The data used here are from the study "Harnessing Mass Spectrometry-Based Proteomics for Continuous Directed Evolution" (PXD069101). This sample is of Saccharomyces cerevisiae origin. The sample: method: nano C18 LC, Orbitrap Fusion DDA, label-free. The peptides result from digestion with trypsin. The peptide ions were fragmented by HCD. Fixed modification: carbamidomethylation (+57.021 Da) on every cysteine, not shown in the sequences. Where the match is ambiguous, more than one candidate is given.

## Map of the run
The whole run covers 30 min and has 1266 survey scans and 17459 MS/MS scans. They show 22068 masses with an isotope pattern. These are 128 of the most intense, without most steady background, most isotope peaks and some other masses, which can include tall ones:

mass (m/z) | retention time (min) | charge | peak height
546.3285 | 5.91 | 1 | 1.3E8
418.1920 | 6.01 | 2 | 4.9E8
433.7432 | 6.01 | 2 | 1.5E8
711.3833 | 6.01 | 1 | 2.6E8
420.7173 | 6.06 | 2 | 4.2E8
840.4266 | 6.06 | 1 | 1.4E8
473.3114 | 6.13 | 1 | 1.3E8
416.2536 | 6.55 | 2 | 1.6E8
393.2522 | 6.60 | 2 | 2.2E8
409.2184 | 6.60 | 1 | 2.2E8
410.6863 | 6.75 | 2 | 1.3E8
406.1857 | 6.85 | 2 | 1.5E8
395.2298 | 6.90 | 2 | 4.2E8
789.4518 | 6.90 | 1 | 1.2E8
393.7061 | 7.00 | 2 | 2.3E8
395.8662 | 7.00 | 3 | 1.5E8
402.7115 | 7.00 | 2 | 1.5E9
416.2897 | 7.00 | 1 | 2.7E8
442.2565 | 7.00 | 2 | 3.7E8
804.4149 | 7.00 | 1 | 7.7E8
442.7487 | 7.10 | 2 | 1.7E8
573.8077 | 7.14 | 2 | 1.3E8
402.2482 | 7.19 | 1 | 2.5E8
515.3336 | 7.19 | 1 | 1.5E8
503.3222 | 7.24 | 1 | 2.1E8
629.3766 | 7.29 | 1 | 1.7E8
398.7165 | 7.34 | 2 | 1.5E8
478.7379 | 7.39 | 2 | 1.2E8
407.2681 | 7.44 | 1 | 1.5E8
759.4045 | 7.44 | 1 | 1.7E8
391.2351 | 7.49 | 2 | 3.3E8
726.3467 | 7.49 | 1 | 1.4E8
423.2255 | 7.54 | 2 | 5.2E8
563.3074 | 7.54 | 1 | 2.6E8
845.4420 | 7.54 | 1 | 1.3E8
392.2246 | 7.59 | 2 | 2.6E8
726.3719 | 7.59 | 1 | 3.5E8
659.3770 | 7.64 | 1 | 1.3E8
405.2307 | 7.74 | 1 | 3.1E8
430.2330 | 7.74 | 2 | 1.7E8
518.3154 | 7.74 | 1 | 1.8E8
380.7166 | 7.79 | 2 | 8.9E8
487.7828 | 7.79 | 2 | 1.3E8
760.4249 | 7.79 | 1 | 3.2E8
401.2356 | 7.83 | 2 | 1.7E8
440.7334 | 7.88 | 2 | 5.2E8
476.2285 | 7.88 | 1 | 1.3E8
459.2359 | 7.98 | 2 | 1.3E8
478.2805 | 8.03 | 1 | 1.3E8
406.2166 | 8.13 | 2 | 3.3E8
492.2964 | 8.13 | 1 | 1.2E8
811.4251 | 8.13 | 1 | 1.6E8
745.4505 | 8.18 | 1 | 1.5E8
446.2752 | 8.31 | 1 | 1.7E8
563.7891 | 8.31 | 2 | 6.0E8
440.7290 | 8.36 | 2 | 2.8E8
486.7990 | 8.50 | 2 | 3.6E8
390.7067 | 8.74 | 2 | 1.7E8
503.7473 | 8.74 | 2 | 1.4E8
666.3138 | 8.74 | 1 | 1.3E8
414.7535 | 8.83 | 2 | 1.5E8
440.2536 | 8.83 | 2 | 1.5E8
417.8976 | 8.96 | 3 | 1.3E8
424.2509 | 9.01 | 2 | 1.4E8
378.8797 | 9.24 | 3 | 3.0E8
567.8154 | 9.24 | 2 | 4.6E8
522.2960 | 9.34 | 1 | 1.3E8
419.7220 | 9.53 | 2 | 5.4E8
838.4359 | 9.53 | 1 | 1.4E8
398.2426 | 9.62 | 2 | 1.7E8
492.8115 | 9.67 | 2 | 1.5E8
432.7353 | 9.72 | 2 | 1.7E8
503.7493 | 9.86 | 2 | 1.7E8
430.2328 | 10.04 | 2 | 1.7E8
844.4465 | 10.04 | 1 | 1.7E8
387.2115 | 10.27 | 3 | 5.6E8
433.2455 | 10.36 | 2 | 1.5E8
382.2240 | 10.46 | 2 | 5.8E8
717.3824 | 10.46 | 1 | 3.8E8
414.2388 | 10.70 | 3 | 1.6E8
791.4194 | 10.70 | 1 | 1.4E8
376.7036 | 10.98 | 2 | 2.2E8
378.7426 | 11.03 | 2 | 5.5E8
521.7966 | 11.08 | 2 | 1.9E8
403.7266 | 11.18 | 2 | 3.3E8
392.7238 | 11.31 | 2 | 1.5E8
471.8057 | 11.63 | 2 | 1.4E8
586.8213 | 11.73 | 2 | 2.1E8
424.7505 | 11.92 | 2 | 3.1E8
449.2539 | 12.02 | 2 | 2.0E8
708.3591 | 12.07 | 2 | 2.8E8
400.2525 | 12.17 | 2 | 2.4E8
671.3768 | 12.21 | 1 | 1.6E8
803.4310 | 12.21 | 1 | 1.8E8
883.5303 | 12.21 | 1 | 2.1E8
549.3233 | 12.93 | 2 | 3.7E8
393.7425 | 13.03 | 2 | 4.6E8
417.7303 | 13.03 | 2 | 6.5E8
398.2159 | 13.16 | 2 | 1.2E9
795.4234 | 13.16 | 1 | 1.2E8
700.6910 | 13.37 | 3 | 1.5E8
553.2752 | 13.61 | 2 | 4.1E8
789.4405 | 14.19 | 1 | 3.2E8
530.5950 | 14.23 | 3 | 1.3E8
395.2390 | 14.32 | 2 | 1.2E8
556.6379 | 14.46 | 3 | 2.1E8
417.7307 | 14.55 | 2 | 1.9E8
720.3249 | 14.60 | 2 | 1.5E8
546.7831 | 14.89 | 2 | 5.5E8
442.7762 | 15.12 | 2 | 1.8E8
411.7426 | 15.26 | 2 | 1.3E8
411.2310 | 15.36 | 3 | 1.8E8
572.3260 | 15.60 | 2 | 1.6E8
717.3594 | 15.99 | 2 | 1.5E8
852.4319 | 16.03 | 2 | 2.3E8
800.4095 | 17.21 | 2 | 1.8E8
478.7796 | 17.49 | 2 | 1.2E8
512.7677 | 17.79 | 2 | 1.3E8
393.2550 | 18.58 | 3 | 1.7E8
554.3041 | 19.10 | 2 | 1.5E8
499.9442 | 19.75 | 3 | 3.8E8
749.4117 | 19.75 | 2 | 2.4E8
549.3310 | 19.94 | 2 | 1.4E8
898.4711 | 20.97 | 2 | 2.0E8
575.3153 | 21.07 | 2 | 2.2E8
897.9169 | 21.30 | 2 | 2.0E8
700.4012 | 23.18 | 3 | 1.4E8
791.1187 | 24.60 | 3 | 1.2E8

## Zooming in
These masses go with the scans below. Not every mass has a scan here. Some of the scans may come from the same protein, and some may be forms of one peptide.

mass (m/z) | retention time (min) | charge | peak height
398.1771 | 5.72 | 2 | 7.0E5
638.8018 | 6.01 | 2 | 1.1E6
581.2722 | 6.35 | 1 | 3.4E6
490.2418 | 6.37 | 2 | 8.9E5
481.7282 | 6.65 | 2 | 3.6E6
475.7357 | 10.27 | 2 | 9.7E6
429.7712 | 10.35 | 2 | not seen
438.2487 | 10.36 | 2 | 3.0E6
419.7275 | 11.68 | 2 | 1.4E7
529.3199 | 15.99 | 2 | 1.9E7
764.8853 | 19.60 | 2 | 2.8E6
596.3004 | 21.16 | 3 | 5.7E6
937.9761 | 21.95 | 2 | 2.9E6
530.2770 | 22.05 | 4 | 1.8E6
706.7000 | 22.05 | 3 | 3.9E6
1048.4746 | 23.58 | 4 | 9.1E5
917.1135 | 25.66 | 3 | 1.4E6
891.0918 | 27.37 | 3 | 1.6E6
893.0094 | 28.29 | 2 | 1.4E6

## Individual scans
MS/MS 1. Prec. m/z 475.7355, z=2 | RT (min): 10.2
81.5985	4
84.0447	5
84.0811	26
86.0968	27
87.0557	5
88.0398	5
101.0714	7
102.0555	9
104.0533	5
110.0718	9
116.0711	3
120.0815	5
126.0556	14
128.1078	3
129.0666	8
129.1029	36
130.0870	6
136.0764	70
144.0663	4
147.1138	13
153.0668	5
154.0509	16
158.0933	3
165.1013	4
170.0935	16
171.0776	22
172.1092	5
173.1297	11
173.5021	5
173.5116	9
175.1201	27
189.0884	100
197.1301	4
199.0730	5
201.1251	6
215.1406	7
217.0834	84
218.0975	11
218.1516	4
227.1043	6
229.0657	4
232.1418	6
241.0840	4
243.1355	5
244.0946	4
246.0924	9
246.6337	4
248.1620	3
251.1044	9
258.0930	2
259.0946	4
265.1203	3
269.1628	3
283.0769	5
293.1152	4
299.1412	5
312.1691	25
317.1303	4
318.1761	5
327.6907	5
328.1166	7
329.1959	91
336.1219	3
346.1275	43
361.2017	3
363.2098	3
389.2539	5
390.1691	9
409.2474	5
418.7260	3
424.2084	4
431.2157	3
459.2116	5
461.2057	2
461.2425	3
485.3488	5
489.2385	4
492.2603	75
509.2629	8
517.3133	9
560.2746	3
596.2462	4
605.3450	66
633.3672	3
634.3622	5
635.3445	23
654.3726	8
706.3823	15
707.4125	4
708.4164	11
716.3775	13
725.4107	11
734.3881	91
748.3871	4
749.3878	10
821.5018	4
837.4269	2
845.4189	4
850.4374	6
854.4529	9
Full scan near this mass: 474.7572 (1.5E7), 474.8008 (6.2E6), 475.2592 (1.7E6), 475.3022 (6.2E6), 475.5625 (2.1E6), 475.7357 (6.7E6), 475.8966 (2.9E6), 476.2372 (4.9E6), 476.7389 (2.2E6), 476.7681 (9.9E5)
Peptide matches: {"SEELYPGR": "near certain"}
Peak identities: a2 189.09, y6 734.39, y3 329.20, b2 217.08, y4 492.26, imm Y 136.08, y5 605.35, b3 346.13, y1 175.12, imm L/I 86.10, y3-NH3 312.17, y6-H2O 716.38, imm E 102.06, int. EL-CO 215.14, b3-H2O 328.12, y2 232.14, int. EL 243.14, b4 459.21, b2-H2O 199.07, imm E-H2O 84.04, y7-H2O 845.42, y4^2+ 246.63, int. EE 259.09, int. EE-H2O 241.08, y1-NH3 158.09, a4 431.22

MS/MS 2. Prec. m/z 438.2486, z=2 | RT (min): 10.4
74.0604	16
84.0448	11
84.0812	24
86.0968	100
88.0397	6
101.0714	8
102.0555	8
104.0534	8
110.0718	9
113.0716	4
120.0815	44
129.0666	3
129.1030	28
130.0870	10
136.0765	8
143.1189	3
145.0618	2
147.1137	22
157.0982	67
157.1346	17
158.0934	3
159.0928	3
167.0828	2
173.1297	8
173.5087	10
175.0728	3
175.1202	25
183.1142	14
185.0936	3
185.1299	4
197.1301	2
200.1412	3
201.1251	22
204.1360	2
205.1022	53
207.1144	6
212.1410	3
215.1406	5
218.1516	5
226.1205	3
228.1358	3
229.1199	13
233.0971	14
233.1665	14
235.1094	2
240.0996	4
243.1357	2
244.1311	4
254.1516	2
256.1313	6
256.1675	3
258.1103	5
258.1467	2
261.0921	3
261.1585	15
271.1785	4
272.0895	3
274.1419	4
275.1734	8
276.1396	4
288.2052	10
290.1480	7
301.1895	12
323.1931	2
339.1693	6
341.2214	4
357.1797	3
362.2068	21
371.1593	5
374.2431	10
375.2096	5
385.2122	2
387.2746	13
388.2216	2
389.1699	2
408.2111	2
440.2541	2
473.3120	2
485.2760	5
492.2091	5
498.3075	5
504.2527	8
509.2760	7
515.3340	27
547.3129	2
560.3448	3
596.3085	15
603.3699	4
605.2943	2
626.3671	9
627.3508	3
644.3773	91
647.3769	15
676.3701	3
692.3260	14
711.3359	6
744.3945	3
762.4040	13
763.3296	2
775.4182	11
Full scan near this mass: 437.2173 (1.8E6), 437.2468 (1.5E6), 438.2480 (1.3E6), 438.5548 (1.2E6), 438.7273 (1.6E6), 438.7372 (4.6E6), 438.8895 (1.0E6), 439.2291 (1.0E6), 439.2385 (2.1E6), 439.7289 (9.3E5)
Peptide matches: {"LDSSVLNK": "near certain"}
Peak identities: imm L/I 86.10, y1-H2O 129.10, imm K-NH3 84.08, a2 201.13, y1 147.11, y2 261.16, y6 647.38, b2 229.12, y7 762.40, y1-NH3 130.09, y3 374.24, imm D 88.04, int. SSV-H2O 256.13, int. SSV 274.14, y2-NH3 244.13, y7-H2O 744.39, y5 560.34, y4 473.31, int. DSSV 389.17

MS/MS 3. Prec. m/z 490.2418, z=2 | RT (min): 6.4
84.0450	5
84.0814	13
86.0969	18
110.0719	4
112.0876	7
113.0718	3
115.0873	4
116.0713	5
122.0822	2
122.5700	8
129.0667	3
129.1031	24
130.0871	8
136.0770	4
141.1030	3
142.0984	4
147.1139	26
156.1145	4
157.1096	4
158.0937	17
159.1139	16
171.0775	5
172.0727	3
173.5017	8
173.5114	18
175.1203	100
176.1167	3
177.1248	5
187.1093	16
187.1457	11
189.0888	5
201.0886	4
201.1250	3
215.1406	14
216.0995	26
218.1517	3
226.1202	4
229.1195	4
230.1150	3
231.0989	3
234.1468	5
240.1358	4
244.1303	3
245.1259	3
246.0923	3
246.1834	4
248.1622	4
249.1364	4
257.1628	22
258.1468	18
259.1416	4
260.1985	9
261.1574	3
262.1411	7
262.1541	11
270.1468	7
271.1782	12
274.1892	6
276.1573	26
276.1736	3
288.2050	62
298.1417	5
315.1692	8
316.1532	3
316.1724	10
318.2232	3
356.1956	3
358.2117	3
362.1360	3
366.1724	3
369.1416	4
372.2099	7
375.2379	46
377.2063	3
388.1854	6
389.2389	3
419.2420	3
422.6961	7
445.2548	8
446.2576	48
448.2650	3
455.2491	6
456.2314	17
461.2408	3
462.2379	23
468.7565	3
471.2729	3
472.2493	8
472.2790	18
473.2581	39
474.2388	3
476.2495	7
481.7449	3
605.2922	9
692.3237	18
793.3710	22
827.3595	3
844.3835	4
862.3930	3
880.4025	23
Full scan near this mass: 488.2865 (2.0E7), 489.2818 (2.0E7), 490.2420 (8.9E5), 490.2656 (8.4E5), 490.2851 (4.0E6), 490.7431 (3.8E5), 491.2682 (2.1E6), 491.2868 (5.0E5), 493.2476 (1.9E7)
Peptide matches: {"VSTSENQSK": "near certain"}
Peak identities: y1 147.11, y1-H2O 129.10, y8 880.40, y7 793.37, y6 692.32, a2 159.11, b2 187.11, imm K-NH3 84.08, y5 605.29, y1-NH3 130.09, y4 476.25, b3-H2O 270.15, y7-H2O^2+ 388.19, imm E-H2O 84.05, y2 234.15, y4-NH3^2+ 230.12, y8-H2O 862.39

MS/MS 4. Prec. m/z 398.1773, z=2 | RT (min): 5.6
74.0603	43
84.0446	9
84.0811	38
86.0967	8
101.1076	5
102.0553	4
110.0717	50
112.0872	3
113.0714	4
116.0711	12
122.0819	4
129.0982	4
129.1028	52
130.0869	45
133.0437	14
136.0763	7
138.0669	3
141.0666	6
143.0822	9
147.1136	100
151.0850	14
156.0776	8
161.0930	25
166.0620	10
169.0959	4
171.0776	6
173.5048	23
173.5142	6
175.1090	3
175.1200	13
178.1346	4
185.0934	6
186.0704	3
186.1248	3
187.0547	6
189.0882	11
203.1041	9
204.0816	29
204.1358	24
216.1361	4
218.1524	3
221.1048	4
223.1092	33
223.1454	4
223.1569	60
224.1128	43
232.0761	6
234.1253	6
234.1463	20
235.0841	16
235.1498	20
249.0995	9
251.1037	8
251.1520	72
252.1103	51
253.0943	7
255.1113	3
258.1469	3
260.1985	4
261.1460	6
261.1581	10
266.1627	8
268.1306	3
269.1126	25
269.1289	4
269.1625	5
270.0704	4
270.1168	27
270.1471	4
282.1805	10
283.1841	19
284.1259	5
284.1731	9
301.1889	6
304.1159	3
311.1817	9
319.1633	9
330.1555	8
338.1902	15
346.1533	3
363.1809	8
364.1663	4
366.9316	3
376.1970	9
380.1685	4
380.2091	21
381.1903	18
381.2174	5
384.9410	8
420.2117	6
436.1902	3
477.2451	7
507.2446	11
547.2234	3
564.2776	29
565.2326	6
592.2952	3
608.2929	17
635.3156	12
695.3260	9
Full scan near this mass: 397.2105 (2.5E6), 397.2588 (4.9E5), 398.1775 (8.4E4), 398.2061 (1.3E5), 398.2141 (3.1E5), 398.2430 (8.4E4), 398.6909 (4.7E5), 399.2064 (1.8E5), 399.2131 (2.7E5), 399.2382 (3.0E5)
Peptide matches: {"CASTSNR": "very likely"}
Peak identities: imm T 74.06, y5 564.28, a2 204.08, a1 133.04, y1 175.12, y6 635.32, y3 376.20, y4 477.25, b2 232.08, imm R-NH3 112.09
Probably mixed in: TSTSTDGK (2+), giving y1 147.11, b2 189.09, y2 204.14, y3 319.16, y4 420.21, y5 507.24, y6 608.29, y7 695.33

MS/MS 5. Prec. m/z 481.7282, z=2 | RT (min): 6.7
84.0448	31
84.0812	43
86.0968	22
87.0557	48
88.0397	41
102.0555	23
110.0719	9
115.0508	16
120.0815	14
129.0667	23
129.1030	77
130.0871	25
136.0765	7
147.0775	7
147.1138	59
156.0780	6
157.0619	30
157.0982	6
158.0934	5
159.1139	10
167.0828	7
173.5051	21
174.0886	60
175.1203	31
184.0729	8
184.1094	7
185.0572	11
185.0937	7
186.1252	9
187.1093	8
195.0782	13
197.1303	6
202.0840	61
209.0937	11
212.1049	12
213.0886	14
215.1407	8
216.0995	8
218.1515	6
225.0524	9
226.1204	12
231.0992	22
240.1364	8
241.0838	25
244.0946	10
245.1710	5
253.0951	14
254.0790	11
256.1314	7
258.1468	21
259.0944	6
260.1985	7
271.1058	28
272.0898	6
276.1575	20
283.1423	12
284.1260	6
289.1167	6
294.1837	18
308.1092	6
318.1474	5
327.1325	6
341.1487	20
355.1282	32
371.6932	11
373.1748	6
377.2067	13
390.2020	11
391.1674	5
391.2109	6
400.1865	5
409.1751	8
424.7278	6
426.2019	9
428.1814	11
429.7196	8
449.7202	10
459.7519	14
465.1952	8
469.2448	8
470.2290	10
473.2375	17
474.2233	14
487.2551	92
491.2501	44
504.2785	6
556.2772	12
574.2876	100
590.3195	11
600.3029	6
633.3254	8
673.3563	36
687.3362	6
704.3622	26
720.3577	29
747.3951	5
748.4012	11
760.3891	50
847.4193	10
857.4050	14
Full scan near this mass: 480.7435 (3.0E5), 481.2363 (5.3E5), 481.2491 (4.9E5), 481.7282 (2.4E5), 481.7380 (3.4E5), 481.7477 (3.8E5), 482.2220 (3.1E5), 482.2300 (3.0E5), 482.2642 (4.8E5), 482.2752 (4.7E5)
Peptide matches: {"EENVNTEK": "near certain"}
Peak identities: y1-H2O 129.10, y1 147.11, imm N 87.06, y4 491.25, imm K-NH3 84.08, b3-H2O 355.13, imm E-H2O 84.04, y6 704.36, b2-H2O 241.08, y1-NH3 130.09, a1 102.06, a2 231.10, y2-H2O 258.15, y2 276.16, y4-H2O 473.24, y4-NH3 474.22, y3 377.21, y5 590.32, y6-NH3 687.34, b2 259.09

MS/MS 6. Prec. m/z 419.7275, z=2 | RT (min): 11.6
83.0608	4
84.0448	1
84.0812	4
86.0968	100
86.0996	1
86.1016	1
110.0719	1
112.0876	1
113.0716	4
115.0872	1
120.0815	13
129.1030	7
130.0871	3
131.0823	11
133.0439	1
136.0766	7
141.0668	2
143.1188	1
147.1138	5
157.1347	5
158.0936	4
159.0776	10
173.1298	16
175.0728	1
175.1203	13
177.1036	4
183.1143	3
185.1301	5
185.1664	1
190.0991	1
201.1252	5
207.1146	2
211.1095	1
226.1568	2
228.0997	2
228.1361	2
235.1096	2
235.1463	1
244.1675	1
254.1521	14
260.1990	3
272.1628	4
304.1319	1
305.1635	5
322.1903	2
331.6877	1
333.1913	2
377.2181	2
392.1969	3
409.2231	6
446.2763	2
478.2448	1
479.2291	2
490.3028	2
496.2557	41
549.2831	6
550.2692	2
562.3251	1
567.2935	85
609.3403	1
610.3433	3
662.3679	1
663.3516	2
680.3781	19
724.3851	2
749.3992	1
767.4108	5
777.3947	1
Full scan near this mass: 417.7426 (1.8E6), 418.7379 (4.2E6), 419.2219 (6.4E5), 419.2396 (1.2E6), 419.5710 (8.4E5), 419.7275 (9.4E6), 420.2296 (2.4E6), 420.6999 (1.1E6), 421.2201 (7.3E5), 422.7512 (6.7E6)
Peptide matches: {"ASIASSFR": "near certain"}
Peak identities: imm L/I 86.10, y5 567.29, y4 496.26, y6 680.38, int. SI-CO 173.13, b3-H2O 254.15, imm F 120.08, y1 175.12, a2 131.08, b2 159.08, y5-H2O 549.28, y3 409.22, int. IA-CO 157.13, y2-NH3 305.16, y7 767.41, int. IA 185.13, int. SI 201.13, b3 272.16, y1-NH3 158.09, y3-NH3 392.20, int. SI-H2O 183.11, int. SF-CO 207.11, y2 322.19, y6-NH3 663.35, y5-NH3 550.27, b2-H2O 141.07, y4-NH3 479.23, int. SF 235.11, y4-H2O 478.24, a3 244.17, y6-H2O 662.37, int. SS 175.07, y6-H2O^2+ 331.69, y7-H2O 749.40, imm R-NH3 112.09

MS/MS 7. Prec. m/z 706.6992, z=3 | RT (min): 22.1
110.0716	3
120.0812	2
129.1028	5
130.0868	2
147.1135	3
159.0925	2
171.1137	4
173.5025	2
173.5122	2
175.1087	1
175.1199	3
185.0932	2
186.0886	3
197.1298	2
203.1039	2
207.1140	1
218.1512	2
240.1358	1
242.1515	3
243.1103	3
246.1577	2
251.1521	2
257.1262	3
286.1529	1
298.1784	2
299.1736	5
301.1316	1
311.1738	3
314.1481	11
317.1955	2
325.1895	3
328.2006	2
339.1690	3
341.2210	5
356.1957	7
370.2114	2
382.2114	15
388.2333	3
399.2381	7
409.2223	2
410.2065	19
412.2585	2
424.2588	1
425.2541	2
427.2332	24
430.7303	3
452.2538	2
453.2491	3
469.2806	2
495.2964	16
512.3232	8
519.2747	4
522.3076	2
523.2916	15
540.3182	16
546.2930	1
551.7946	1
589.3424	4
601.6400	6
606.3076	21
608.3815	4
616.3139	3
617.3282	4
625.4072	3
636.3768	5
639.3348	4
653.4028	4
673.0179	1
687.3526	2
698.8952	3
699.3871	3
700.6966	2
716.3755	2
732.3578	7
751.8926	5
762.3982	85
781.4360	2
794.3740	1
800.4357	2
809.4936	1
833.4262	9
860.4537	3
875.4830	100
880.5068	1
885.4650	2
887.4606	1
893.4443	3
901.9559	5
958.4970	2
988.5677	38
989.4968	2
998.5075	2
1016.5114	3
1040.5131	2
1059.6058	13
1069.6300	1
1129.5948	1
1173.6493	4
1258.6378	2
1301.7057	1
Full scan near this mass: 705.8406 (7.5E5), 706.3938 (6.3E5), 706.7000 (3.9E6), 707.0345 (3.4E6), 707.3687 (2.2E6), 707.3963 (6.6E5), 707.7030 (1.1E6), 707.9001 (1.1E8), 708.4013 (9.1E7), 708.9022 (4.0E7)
Peptide matches: {"TTLHYALSELEKDAAEQAK": "very likely"}
Peak identities: y15^2+ 833.43, y7 732.36, y16^3+ 601.64, y16^2+ 901.96, y1-H2O 129.10, y14^2+ 751.89, y17^3+ 639.33, y6 617.33, y8 860.45, b4 453.25, y16-NH3^2+ 893.44, imm H 110.07, b5 616.31, y1 147.11, y8^2+ 430.73, b9 1016.51, prec-H2O^3+ 700.70, y2 218.15, b6 687.35, y9 989.50, b3-H2O 298.18, a4 425.25, y17^2+ 958.50, y3-H2O 328.20, b2 203.10, b7 800.44, y1-NH3 130.09, b2-H2O 185.09, y13^2+ 716.38, b11 1258.64, b9-H2O 998.51, y18^3+ 673.02, y5 546.29, y10^2+ 551.79, b10 1129.59, b8 887.46, a2 175.11

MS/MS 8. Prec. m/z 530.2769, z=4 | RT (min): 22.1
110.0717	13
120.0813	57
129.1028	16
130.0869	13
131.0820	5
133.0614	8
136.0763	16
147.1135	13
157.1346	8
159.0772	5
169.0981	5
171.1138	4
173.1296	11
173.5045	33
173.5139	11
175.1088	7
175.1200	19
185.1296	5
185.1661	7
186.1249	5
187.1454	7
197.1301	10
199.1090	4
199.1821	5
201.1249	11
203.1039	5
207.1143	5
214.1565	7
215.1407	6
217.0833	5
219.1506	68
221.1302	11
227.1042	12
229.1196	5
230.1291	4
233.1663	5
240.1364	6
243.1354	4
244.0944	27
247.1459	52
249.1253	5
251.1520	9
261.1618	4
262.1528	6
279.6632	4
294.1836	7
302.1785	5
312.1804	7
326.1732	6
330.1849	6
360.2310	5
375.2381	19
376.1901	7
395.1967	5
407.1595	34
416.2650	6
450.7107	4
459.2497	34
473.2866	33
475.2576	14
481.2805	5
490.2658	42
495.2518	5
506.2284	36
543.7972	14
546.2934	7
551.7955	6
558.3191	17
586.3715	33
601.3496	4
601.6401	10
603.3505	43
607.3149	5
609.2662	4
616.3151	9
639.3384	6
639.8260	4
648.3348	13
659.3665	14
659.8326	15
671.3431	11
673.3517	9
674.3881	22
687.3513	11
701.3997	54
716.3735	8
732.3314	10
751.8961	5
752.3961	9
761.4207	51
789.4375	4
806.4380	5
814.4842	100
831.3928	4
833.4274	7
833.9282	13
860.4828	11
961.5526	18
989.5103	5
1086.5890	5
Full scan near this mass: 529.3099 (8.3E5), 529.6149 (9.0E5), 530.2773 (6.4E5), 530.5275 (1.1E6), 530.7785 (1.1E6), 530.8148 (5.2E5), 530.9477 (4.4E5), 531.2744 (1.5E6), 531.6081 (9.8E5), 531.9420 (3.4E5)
The same neutral mass as scan 7, at another charge and at about the same time. The peaks in common include scan 7's y1, y5, y10^2+, y13^2+, y14^2+, y15^2+, y16^3+ and y17^3+.
Peptide matches: {"TTLHYALSELEKDAAEQAK": "very likely"}
Peak identities: imm Y 136.08, y1-H2O 129.10, y12^2+ 659.83, y4 475.26, imm H 110.07, y1 147.11, y15^2+ M+1 833.93, y1-NH3 130.09, y2-NH3 201.12, b6 687.35, y16^3+ 601.64, b5 616.32, y13^2+ 716.37, y15^2+ 833.43, a2 175.11, y5 546.29, y10^2+ 551.80, y17^3+ 639.34, y9^2+ 495.25, b2 203.10, y14^2+ 751.90, y11-H2O^2+ 607.31

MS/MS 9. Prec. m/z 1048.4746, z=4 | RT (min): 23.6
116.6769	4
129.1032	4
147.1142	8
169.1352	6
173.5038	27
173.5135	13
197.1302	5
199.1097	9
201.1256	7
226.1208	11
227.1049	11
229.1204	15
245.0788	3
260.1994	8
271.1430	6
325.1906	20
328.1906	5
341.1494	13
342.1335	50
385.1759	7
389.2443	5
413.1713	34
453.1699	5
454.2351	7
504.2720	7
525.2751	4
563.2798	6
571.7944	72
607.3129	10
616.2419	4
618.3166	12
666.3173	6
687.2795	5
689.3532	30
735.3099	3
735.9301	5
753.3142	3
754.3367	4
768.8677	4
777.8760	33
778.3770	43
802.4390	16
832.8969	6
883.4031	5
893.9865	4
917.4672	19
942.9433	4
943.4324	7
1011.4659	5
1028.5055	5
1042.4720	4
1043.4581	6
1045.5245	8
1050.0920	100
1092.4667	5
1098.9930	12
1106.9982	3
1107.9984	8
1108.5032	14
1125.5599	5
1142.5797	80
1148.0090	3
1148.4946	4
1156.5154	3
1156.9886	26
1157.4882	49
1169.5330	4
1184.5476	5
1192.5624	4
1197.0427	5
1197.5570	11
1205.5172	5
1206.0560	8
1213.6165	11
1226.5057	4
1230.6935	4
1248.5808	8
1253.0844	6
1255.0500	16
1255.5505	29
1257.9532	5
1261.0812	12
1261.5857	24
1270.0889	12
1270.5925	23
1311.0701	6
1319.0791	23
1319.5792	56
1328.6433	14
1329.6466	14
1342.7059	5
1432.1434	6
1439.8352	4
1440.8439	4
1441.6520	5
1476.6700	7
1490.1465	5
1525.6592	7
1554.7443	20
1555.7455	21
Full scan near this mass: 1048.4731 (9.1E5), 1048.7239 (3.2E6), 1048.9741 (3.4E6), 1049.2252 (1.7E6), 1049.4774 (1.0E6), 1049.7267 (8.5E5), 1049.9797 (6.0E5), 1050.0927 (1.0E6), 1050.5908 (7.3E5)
Peptide matches: {"VEVT(ph)SEDEKELESAAYDHAEPVQPEDAPQDIANDELK": "likely"}
Peak identities: y10 1142.58, y10^2+ 571.79, b23^2+ M+1 1319.58, int. PED 342.13, b20^2+ M+1 1157.49, y14^2+ M+1 778.38, int. PEDA 413.17, y14^2+ 777.88, y6 689.35, b22^2+ M+1 1255.55, b20^2+ 1156.99, b23-H3PO4^2+ M+1 1270.59, b23^2+ 1319.08, y14 M+1 1555.75, int. PVQ 325.19, y14 1554.74, y8 917.47, y7 802.44, b22^2+ 1255.05, b2 229.12, y12 M+1 1329.65, y12 1328.64, b20-H3PO4^2+ M+1 1108.50, int. PQD 341.15, y5 618.32, b23-H3PO4^2+ 1270.09, y11 1213.62, y11^2+ 607.31, b22-H3PO4^2+ 1206.06, b20-H3PO4^2+ 1108.00, y9 1045.52, y1 147.11, y2 260.20, y4 504.27, int. EPVQ 454.24, a2 201.13, y15-H2O^2+ 832.90, y10-NH3^2+ 563.28, int. PVQPED 666.32, b19^2+ 1092.47, y10-NH3 1125.56, y3 389.24, b21^2+ 1205.52, b3 328.19, y9-NH3 1028.51, b10 1226.51, y14-H2O^2+ 768.87, y1-H2O 129.10, int. PQDIA 525.28, b21-H3PO4^2+ 1156.52

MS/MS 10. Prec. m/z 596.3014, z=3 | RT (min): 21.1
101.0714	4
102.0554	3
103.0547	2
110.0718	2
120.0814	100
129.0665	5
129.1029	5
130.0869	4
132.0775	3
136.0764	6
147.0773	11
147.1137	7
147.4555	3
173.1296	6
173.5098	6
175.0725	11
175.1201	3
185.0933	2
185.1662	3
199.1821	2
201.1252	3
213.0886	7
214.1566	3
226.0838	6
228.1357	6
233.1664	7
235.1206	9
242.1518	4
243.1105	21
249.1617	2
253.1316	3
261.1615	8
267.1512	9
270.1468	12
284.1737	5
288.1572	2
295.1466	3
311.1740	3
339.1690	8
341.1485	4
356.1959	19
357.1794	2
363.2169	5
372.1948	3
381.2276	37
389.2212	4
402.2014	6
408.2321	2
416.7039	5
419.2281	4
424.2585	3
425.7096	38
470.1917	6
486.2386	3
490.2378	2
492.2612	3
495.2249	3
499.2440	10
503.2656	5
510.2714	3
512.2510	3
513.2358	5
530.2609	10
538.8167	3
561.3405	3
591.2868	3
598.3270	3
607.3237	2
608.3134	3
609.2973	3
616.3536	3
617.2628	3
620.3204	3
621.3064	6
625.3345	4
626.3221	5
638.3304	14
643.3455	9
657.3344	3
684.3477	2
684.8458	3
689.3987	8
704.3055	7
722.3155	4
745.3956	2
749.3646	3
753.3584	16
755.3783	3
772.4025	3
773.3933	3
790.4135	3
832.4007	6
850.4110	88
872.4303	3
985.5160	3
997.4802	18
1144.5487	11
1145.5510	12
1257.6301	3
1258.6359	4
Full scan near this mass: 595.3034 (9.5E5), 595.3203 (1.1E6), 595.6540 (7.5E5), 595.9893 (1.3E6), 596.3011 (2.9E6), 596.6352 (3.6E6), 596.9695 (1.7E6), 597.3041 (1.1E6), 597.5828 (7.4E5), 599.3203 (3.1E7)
Peptide matches: {"SSLNQLFFPDQEPHK": "near certain"}
Peak identities: imm F 120.08, y7 850.41, y7^2+ 425.71, y3 381.23, int. NQ 243.11, int. LNQ 356.20, y8 997.48, y6 753.36, y5 638.33, y9 M+1 1145.55, b3-H2O 270.15, b2 175.07, y9 1144.55, a2 147.08, y8^2+ 499.24, b5 530.26, int. PH 235.12, b6 643.35, int. FF-CO 267.15, int. LF 261.16, int. LF-CO 233.17, int. PDQEPH 704.31, y1 147.11, int. PD 213.09, y5-NH3 621.31, y7-H2O 832.40, int. LN 228.14, int. SL-CO 173.13, b4 402.20, int. PDQE 470.19, y3-H2O 363.22, int. NQLF 503.27, y1-H2O 129.10, y2 284.17, b6-NH3 626.32, y7-H2O^2+ 416.70, b5-NH3 513.24, y10 M+1 1258.64, int. QL 242.15, int. PDQ 341.15, b6-H2O 625.33, int. QLF 389.22, y1-NH3 130.09, imm Q 101.07, y5-H2O 620.32, b5-H2O 512.25, y4 510.27, imm E 102.06, b7 790.41, b7-NH3 773.39, y11-H2O^2+ M+1 684.85, int. QL-CO 214.16, y4-H2O 492.26, y10 1257.63, int. SL 201.13, b7-H2O 772.40, int. FF 295.15, imm H 110.07, int. PD-CO 185.09, y11-H2O^2+ 684.35, b3 288.16, int. LFF 408.23, y8-H2O^2+ 490.24

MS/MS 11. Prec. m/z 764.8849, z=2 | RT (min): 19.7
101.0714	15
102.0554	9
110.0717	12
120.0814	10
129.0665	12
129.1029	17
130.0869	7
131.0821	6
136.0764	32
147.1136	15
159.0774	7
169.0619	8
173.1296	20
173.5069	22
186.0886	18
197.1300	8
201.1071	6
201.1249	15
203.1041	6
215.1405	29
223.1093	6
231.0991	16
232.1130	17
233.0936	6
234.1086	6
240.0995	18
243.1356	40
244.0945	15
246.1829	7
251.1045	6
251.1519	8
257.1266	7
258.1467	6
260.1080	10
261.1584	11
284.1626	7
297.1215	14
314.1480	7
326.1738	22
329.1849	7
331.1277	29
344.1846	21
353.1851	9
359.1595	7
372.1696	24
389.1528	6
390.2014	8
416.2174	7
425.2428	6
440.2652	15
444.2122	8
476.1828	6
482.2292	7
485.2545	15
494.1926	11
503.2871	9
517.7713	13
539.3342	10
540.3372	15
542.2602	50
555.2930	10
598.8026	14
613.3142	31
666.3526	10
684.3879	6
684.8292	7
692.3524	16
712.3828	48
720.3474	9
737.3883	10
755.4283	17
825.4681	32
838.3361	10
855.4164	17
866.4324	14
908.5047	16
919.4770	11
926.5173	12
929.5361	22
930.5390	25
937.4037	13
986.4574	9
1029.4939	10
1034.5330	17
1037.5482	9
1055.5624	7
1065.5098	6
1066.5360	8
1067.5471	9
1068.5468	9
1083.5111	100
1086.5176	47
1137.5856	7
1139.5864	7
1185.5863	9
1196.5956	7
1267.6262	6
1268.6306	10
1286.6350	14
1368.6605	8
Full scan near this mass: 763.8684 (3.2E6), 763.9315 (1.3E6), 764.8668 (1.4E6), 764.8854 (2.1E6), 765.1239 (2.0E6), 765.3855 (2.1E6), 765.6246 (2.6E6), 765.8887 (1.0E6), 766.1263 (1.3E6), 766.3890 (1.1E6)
Peptide matches: {"LETVGYEAYLENK": "near certain"}
Peak identities: y9 1086.52, b2 243.14, imm Y 136.08, a2 215.14, b3-H2O 326.17, b3 344.18, y1-H2O 129.10, y1 147.11, y7 866.43, y11 1286.64, y2 261.16, y6 737.39, y11-H2O 1268.63, y5 666.35, y8 1029.49, imm E 102.06, y4 503.29, y10 1185.59, y3 390.20, y1-NH3 130.09, b4-H2O 425.24, int. TVG 258.15

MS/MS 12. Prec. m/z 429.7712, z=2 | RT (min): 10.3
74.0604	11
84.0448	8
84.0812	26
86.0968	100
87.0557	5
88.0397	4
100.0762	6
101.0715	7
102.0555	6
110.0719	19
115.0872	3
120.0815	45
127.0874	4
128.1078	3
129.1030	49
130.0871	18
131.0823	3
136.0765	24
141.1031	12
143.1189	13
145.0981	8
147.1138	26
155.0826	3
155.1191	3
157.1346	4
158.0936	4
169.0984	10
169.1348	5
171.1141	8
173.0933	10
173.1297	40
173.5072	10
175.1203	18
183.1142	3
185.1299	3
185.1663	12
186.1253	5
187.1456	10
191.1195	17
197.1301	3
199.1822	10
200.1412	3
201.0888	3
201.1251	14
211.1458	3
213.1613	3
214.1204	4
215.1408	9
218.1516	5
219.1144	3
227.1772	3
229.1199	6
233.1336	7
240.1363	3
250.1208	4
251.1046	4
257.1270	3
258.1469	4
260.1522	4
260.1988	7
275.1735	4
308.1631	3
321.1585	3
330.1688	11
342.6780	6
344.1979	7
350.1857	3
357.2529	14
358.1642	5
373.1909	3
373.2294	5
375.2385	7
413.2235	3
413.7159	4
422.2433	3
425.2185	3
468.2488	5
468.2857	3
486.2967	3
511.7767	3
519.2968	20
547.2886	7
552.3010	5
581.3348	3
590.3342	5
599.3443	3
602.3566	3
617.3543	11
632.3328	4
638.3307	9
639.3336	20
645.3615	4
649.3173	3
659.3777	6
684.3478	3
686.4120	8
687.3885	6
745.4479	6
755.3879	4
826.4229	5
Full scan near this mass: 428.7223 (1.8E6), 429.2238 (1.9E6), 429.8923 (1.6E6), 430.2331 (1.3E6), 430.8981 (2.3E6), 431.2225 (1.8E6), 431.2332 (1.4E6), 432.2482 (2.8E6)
Peptide matches: {"LKEDLLK": "toss-up", "LKEDIIK": "toss-up"}
Peak identities (top candidate): imm L/I 86.10, y1-H2O 129.10, y1 147.11, imm K-NH3 84.08, y1-NH3 130.09, y5 617.35, imm E-H2O 84.04, y2 260.20, y6 745.45, imm E 102.06, y6^2+ 373.23, b4-H2O 468.25, int. EDL 358.16, imm D 88.04, b5-H2O 581.33, b5 599.34

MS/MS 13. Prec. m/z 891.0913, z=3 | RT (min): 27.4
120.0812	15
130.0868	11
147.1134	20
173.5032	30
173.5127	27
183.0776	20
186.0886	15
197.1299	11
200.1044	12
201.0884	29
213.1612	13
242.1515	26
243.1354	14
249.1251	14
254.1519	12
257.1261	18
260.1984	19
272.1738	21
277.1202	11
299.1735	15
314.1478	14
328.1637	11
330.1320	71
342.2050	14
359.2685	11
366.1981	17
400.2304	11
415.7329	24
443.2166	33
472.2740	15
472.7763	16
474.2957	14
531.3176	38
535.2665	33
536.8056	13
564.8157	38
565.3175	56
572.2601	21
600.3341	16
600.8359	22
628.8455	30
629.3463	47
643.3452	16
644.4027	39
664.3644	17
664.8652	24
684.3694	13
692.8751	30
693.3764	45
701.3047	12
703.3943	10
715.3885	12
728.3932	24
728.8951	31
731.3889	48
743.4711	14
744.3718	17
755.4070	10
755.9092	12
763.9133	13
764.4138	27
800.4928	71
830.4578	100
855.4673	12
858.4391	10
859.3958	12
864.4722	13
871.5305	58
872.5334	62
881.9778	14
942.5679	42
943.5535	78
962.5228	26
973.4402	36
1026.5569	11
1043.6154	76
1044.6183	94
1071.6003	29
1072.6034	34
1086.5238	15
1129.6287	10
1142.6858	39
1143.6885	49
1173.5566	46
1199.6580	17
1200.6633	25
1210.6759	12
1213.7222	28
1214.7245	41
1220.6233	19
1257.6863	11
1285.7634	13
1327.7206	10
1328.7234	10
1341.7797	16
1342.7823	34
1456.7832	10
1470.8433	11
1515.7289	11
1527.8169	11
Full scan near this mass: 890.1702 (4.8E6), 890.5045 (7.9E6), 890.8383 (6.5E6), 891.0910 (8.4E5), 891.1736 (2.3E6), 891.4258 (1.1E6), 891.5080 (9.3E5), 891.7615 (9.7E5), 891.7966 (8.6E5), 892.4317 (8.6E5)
Peptide matches: {"(ac)-SAEIEEATNAVNNLSINDSEQQPR": "very likely"}
Peak identities: b3 330.13, y10 1173.56, y8 973.44, b4 443.22, b2 201.09, y2 272.17, b5 572.26, b2-H2O 183.08, y6 744.37, y9 1086.52, y7 859.40, b6 701.30, y3 400.23

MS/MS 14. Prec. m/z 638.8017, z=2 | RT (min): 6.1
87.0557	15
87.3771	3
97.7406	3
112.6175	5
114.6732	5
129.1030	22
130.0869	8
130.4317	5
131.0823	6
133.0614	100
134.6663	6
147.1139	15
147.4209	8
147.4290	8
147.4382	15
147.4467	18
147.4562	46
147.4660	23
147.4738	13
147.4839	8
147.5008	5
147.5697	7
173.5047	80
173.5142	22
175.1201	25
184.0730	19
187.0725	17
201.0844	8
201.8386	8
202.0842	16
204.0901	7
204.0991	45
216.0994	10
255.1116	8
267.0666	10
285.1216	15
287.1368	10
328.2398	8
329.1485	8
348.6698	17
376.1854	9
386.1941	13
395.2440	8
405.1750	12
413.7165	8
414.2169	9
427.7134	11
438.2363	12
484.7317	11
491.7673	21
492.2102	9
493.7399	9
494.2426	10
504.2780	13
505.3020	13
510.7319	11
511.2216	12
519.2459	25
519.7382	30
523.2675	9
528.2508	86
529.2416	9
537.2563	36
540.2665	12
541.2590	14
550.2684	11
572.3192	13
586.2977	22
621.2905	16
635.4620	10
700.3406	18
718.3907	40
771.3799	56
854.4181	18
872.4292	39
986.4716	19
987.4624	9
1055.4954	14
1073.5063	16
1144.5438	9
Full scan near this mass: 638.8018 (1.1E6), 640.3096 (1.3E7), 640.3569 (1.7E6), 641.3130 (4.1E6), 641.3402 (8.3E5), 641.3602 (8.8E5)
Peptide matches: {"KGNNTANATNSAN": "near certain"}
Peak identities: y1 133.06, b11-H2O^2+ 528.25, b8 771.38, y2 204.10, b9 872.43, b11^2+ 537.26, b6 586.30, b10 986.47, int. NS-H2O 184.07, b7 700.34, b9-H2O 854.42, y2-NH3 187.07, b11 1073.51, int. NS 202.08, imm N 87.06, b11-H2O 1055.50, b8^2+ 386.19, y4 405.18, b10-H2O^2+ 484.73, b9-H2O^2+ 427.71, int. NT 216.10, int. NTA 287.14, b10^2+ M+1 494.24, b4 414.22, b10^2+ 493.74, b12 1144.54

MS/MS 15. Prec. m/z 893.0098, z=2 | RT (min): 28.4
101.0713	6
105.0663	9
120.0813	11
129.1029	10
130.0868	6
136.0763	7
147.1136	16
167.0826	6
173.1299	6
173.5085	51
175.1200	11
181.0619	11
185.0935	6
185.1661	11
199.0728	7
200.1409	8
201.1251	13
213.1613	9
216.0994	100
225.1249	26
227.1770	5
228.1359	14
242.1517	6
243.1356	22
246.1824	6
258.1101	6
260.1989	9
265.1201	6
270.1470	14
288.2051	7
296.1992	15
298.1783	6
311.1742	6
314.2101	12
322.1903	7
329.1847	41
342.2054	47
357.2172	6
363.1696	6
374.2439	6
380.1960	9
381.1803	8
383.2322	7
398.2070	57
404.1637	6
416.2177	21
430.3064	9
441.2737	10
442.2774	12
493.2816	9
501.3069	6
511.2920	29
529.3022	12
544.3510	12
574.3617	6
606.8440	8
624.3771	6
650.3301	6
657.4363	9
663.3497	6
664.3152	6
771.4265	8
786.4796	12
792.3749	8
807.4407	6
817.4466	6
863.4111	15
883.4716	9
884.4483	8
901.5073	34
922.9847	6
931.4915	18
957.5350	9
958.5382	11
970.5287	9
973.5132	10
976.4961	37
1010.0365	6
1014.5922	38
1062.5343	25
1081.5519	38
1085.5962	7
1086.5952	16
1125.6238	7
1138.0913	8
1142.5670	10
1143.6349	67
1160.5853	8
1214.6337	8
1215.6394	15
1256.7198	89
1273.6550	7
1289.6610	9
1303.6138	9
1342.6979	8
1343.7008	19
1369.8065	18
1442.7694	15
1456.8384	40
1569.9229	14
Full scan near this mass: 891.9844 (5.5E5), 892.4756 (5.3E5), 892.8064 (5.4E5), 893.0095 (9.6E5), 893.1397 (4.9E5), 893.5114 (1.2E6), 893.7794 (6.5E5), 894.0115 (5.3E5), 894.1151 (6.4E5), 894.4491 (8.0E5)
Peptide matches: {"SQLSIIEIDELNGILK": "near certain"}
Peak identities: b2 216.10, y11 1256.72, y10 1143.63, b4-H2O 398.21, b3 329.18, y13 1456.84, y9 1014.59, y8 901.51, b5-H2O 511.29, int. IE-H2O 225.12, int. IE 243.14, b4 416.22, y12 1369.81, y1 147.11, int. LSI-H2O 296.20, y14 1569.92, int. LN 228.14, int. LS 201.13, y7 786.48, b5 529.30, y5 544.35, int. LSI 314.21, y1-H2O 129.10, y4 430.31, y2 260.20, y6 657.44, b7 771.43, int. LN-CO 200.14, y10-H2O 1125.62, b2-NH3 199.07, a5 501.31, b6-H2O 624.38, int. QL 242.15, imm Q 101.07, y1-NH3 130.09, b3-H2O 311.17, int. LS-CO 173.13, int. II 227.18

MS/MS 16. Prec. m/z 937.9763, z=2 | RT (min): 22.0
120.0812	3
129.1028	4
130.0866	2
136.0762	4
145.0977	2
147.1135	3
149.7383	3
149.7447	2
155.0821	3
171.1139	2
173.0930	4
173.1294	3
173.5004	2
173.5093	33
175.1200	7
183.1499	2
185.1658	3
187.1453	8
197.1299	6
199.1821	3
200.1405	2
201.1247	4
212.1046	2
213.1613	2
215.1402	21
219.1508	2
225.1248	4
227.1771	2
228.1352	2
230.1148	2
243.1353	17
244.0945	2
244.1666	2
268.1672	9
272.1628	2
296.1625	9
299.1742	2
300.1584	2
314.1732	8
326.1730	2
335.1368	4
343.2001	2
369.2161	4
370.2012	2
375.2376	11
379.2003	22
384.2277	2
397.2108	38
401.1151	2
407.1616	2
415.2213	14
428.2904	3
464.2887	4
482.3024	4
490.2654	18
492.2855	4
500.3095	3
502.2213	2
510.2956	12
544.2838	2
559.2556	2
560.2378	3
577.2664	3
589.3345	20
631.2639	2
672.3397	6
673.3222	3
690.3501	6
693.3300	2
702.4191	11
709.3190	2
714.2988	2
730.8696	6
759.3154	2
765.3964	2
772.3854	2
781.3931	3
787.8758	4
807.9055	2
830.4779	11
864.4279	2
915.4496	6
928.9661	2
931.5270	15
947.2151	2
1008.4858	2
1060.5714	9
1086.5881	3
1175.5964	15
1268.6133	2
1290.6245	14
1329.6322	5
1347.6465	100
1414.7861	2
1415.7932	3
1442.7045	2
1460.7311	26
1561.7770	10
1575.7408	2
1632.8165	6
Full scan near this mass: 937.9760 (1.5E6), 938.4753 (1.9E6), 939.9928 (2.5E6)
Peptide matches: {"EIATIGDDETQIVDTVR": "near certain"}
Peak identities: y12 1347.65, b4-H2O 397.21, y13 1460.73, a2 215.14, y5 589.33, y4 490.27, b2 243.14, y8 931.53, y10 1175.60, y11 1290.62, b4 415.22, b5-H2O 510.30, y6 702.42, y3 375.24, y7 830.48, y14 1561.78, y9 1060.57, b3-H2O 296.16, b3 314.17, y1 175.12, y13^2+ 730.87, y15 1632.82, y12-H2O 1329.63, int. TV 201.12, int. AT 173.09, b2-H2O 225.12, int. AT-H2O 155.08, y14^2+ 781.39, int. IV-CO 185.17, int. TV-CO 173.13, y15-H2O^2+ 807.91, int. AT-CO 145.10, prec-H2O^2+ 928.97, int. IG 171.11, int. TQ 230.11, int. IV 213.16, y14-H2O^2+ 772.39, int. TQI 343.20, int. TQ-H2O 212.10, int. TIG 272.16, b12-H2O 1268.61

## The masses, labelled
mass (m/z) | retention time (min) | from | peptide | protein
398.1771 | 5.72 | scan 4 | CASTSNR | LEU1
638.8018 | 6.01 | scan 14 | KGNNTANATNSAN | STM1
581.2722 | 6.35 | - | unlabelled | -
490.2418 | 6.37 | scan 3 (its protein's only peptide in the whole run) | VSTSENQSK | CYB5 (rests on one peptide)
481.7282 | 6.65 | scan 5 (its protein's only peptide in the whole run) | EENVNTEK | YKL023W (rests on one peptide)
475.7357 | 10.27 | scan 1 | SEELYPGR | CDC19
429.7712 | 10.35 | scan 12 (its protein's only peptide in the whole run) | LKEDLLK (I or L uncertain) | YBL028C (or a close relative) (rests on one peptide)
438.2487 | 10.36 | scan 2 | LDSSVLNK | END3
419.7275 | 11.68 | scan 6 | ASIASSFR | LSP1
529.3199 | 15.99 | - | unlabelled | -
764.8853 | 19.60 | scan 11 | LETVGYEAYLENK | ADE2
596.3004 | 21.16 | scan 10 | SSLNQLFFPDQEPHK | OAC1
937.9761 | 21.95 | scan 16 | EIATIGDDETQIVDTVR | YMR178W
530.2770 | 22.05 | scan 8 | TTLHYALSELEKDAAEQAK | HPT1
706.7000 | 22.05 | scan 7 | TTLHYALSELEKDAAEQAK | HPT1
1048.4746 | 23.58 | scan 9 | VEVT(ph)SEDEKELESAAYDHAEPVQPEDAPQDIANDELK (uncertain) | LEU1, if the peptide is right
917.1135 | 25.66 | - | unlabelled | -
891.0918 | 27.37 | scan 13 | (ac)-SAEIEEATNAVNNLSINDSEQQPR | SBP1
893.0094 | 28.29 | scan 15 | SQLSIIEIDELNGILK | MET16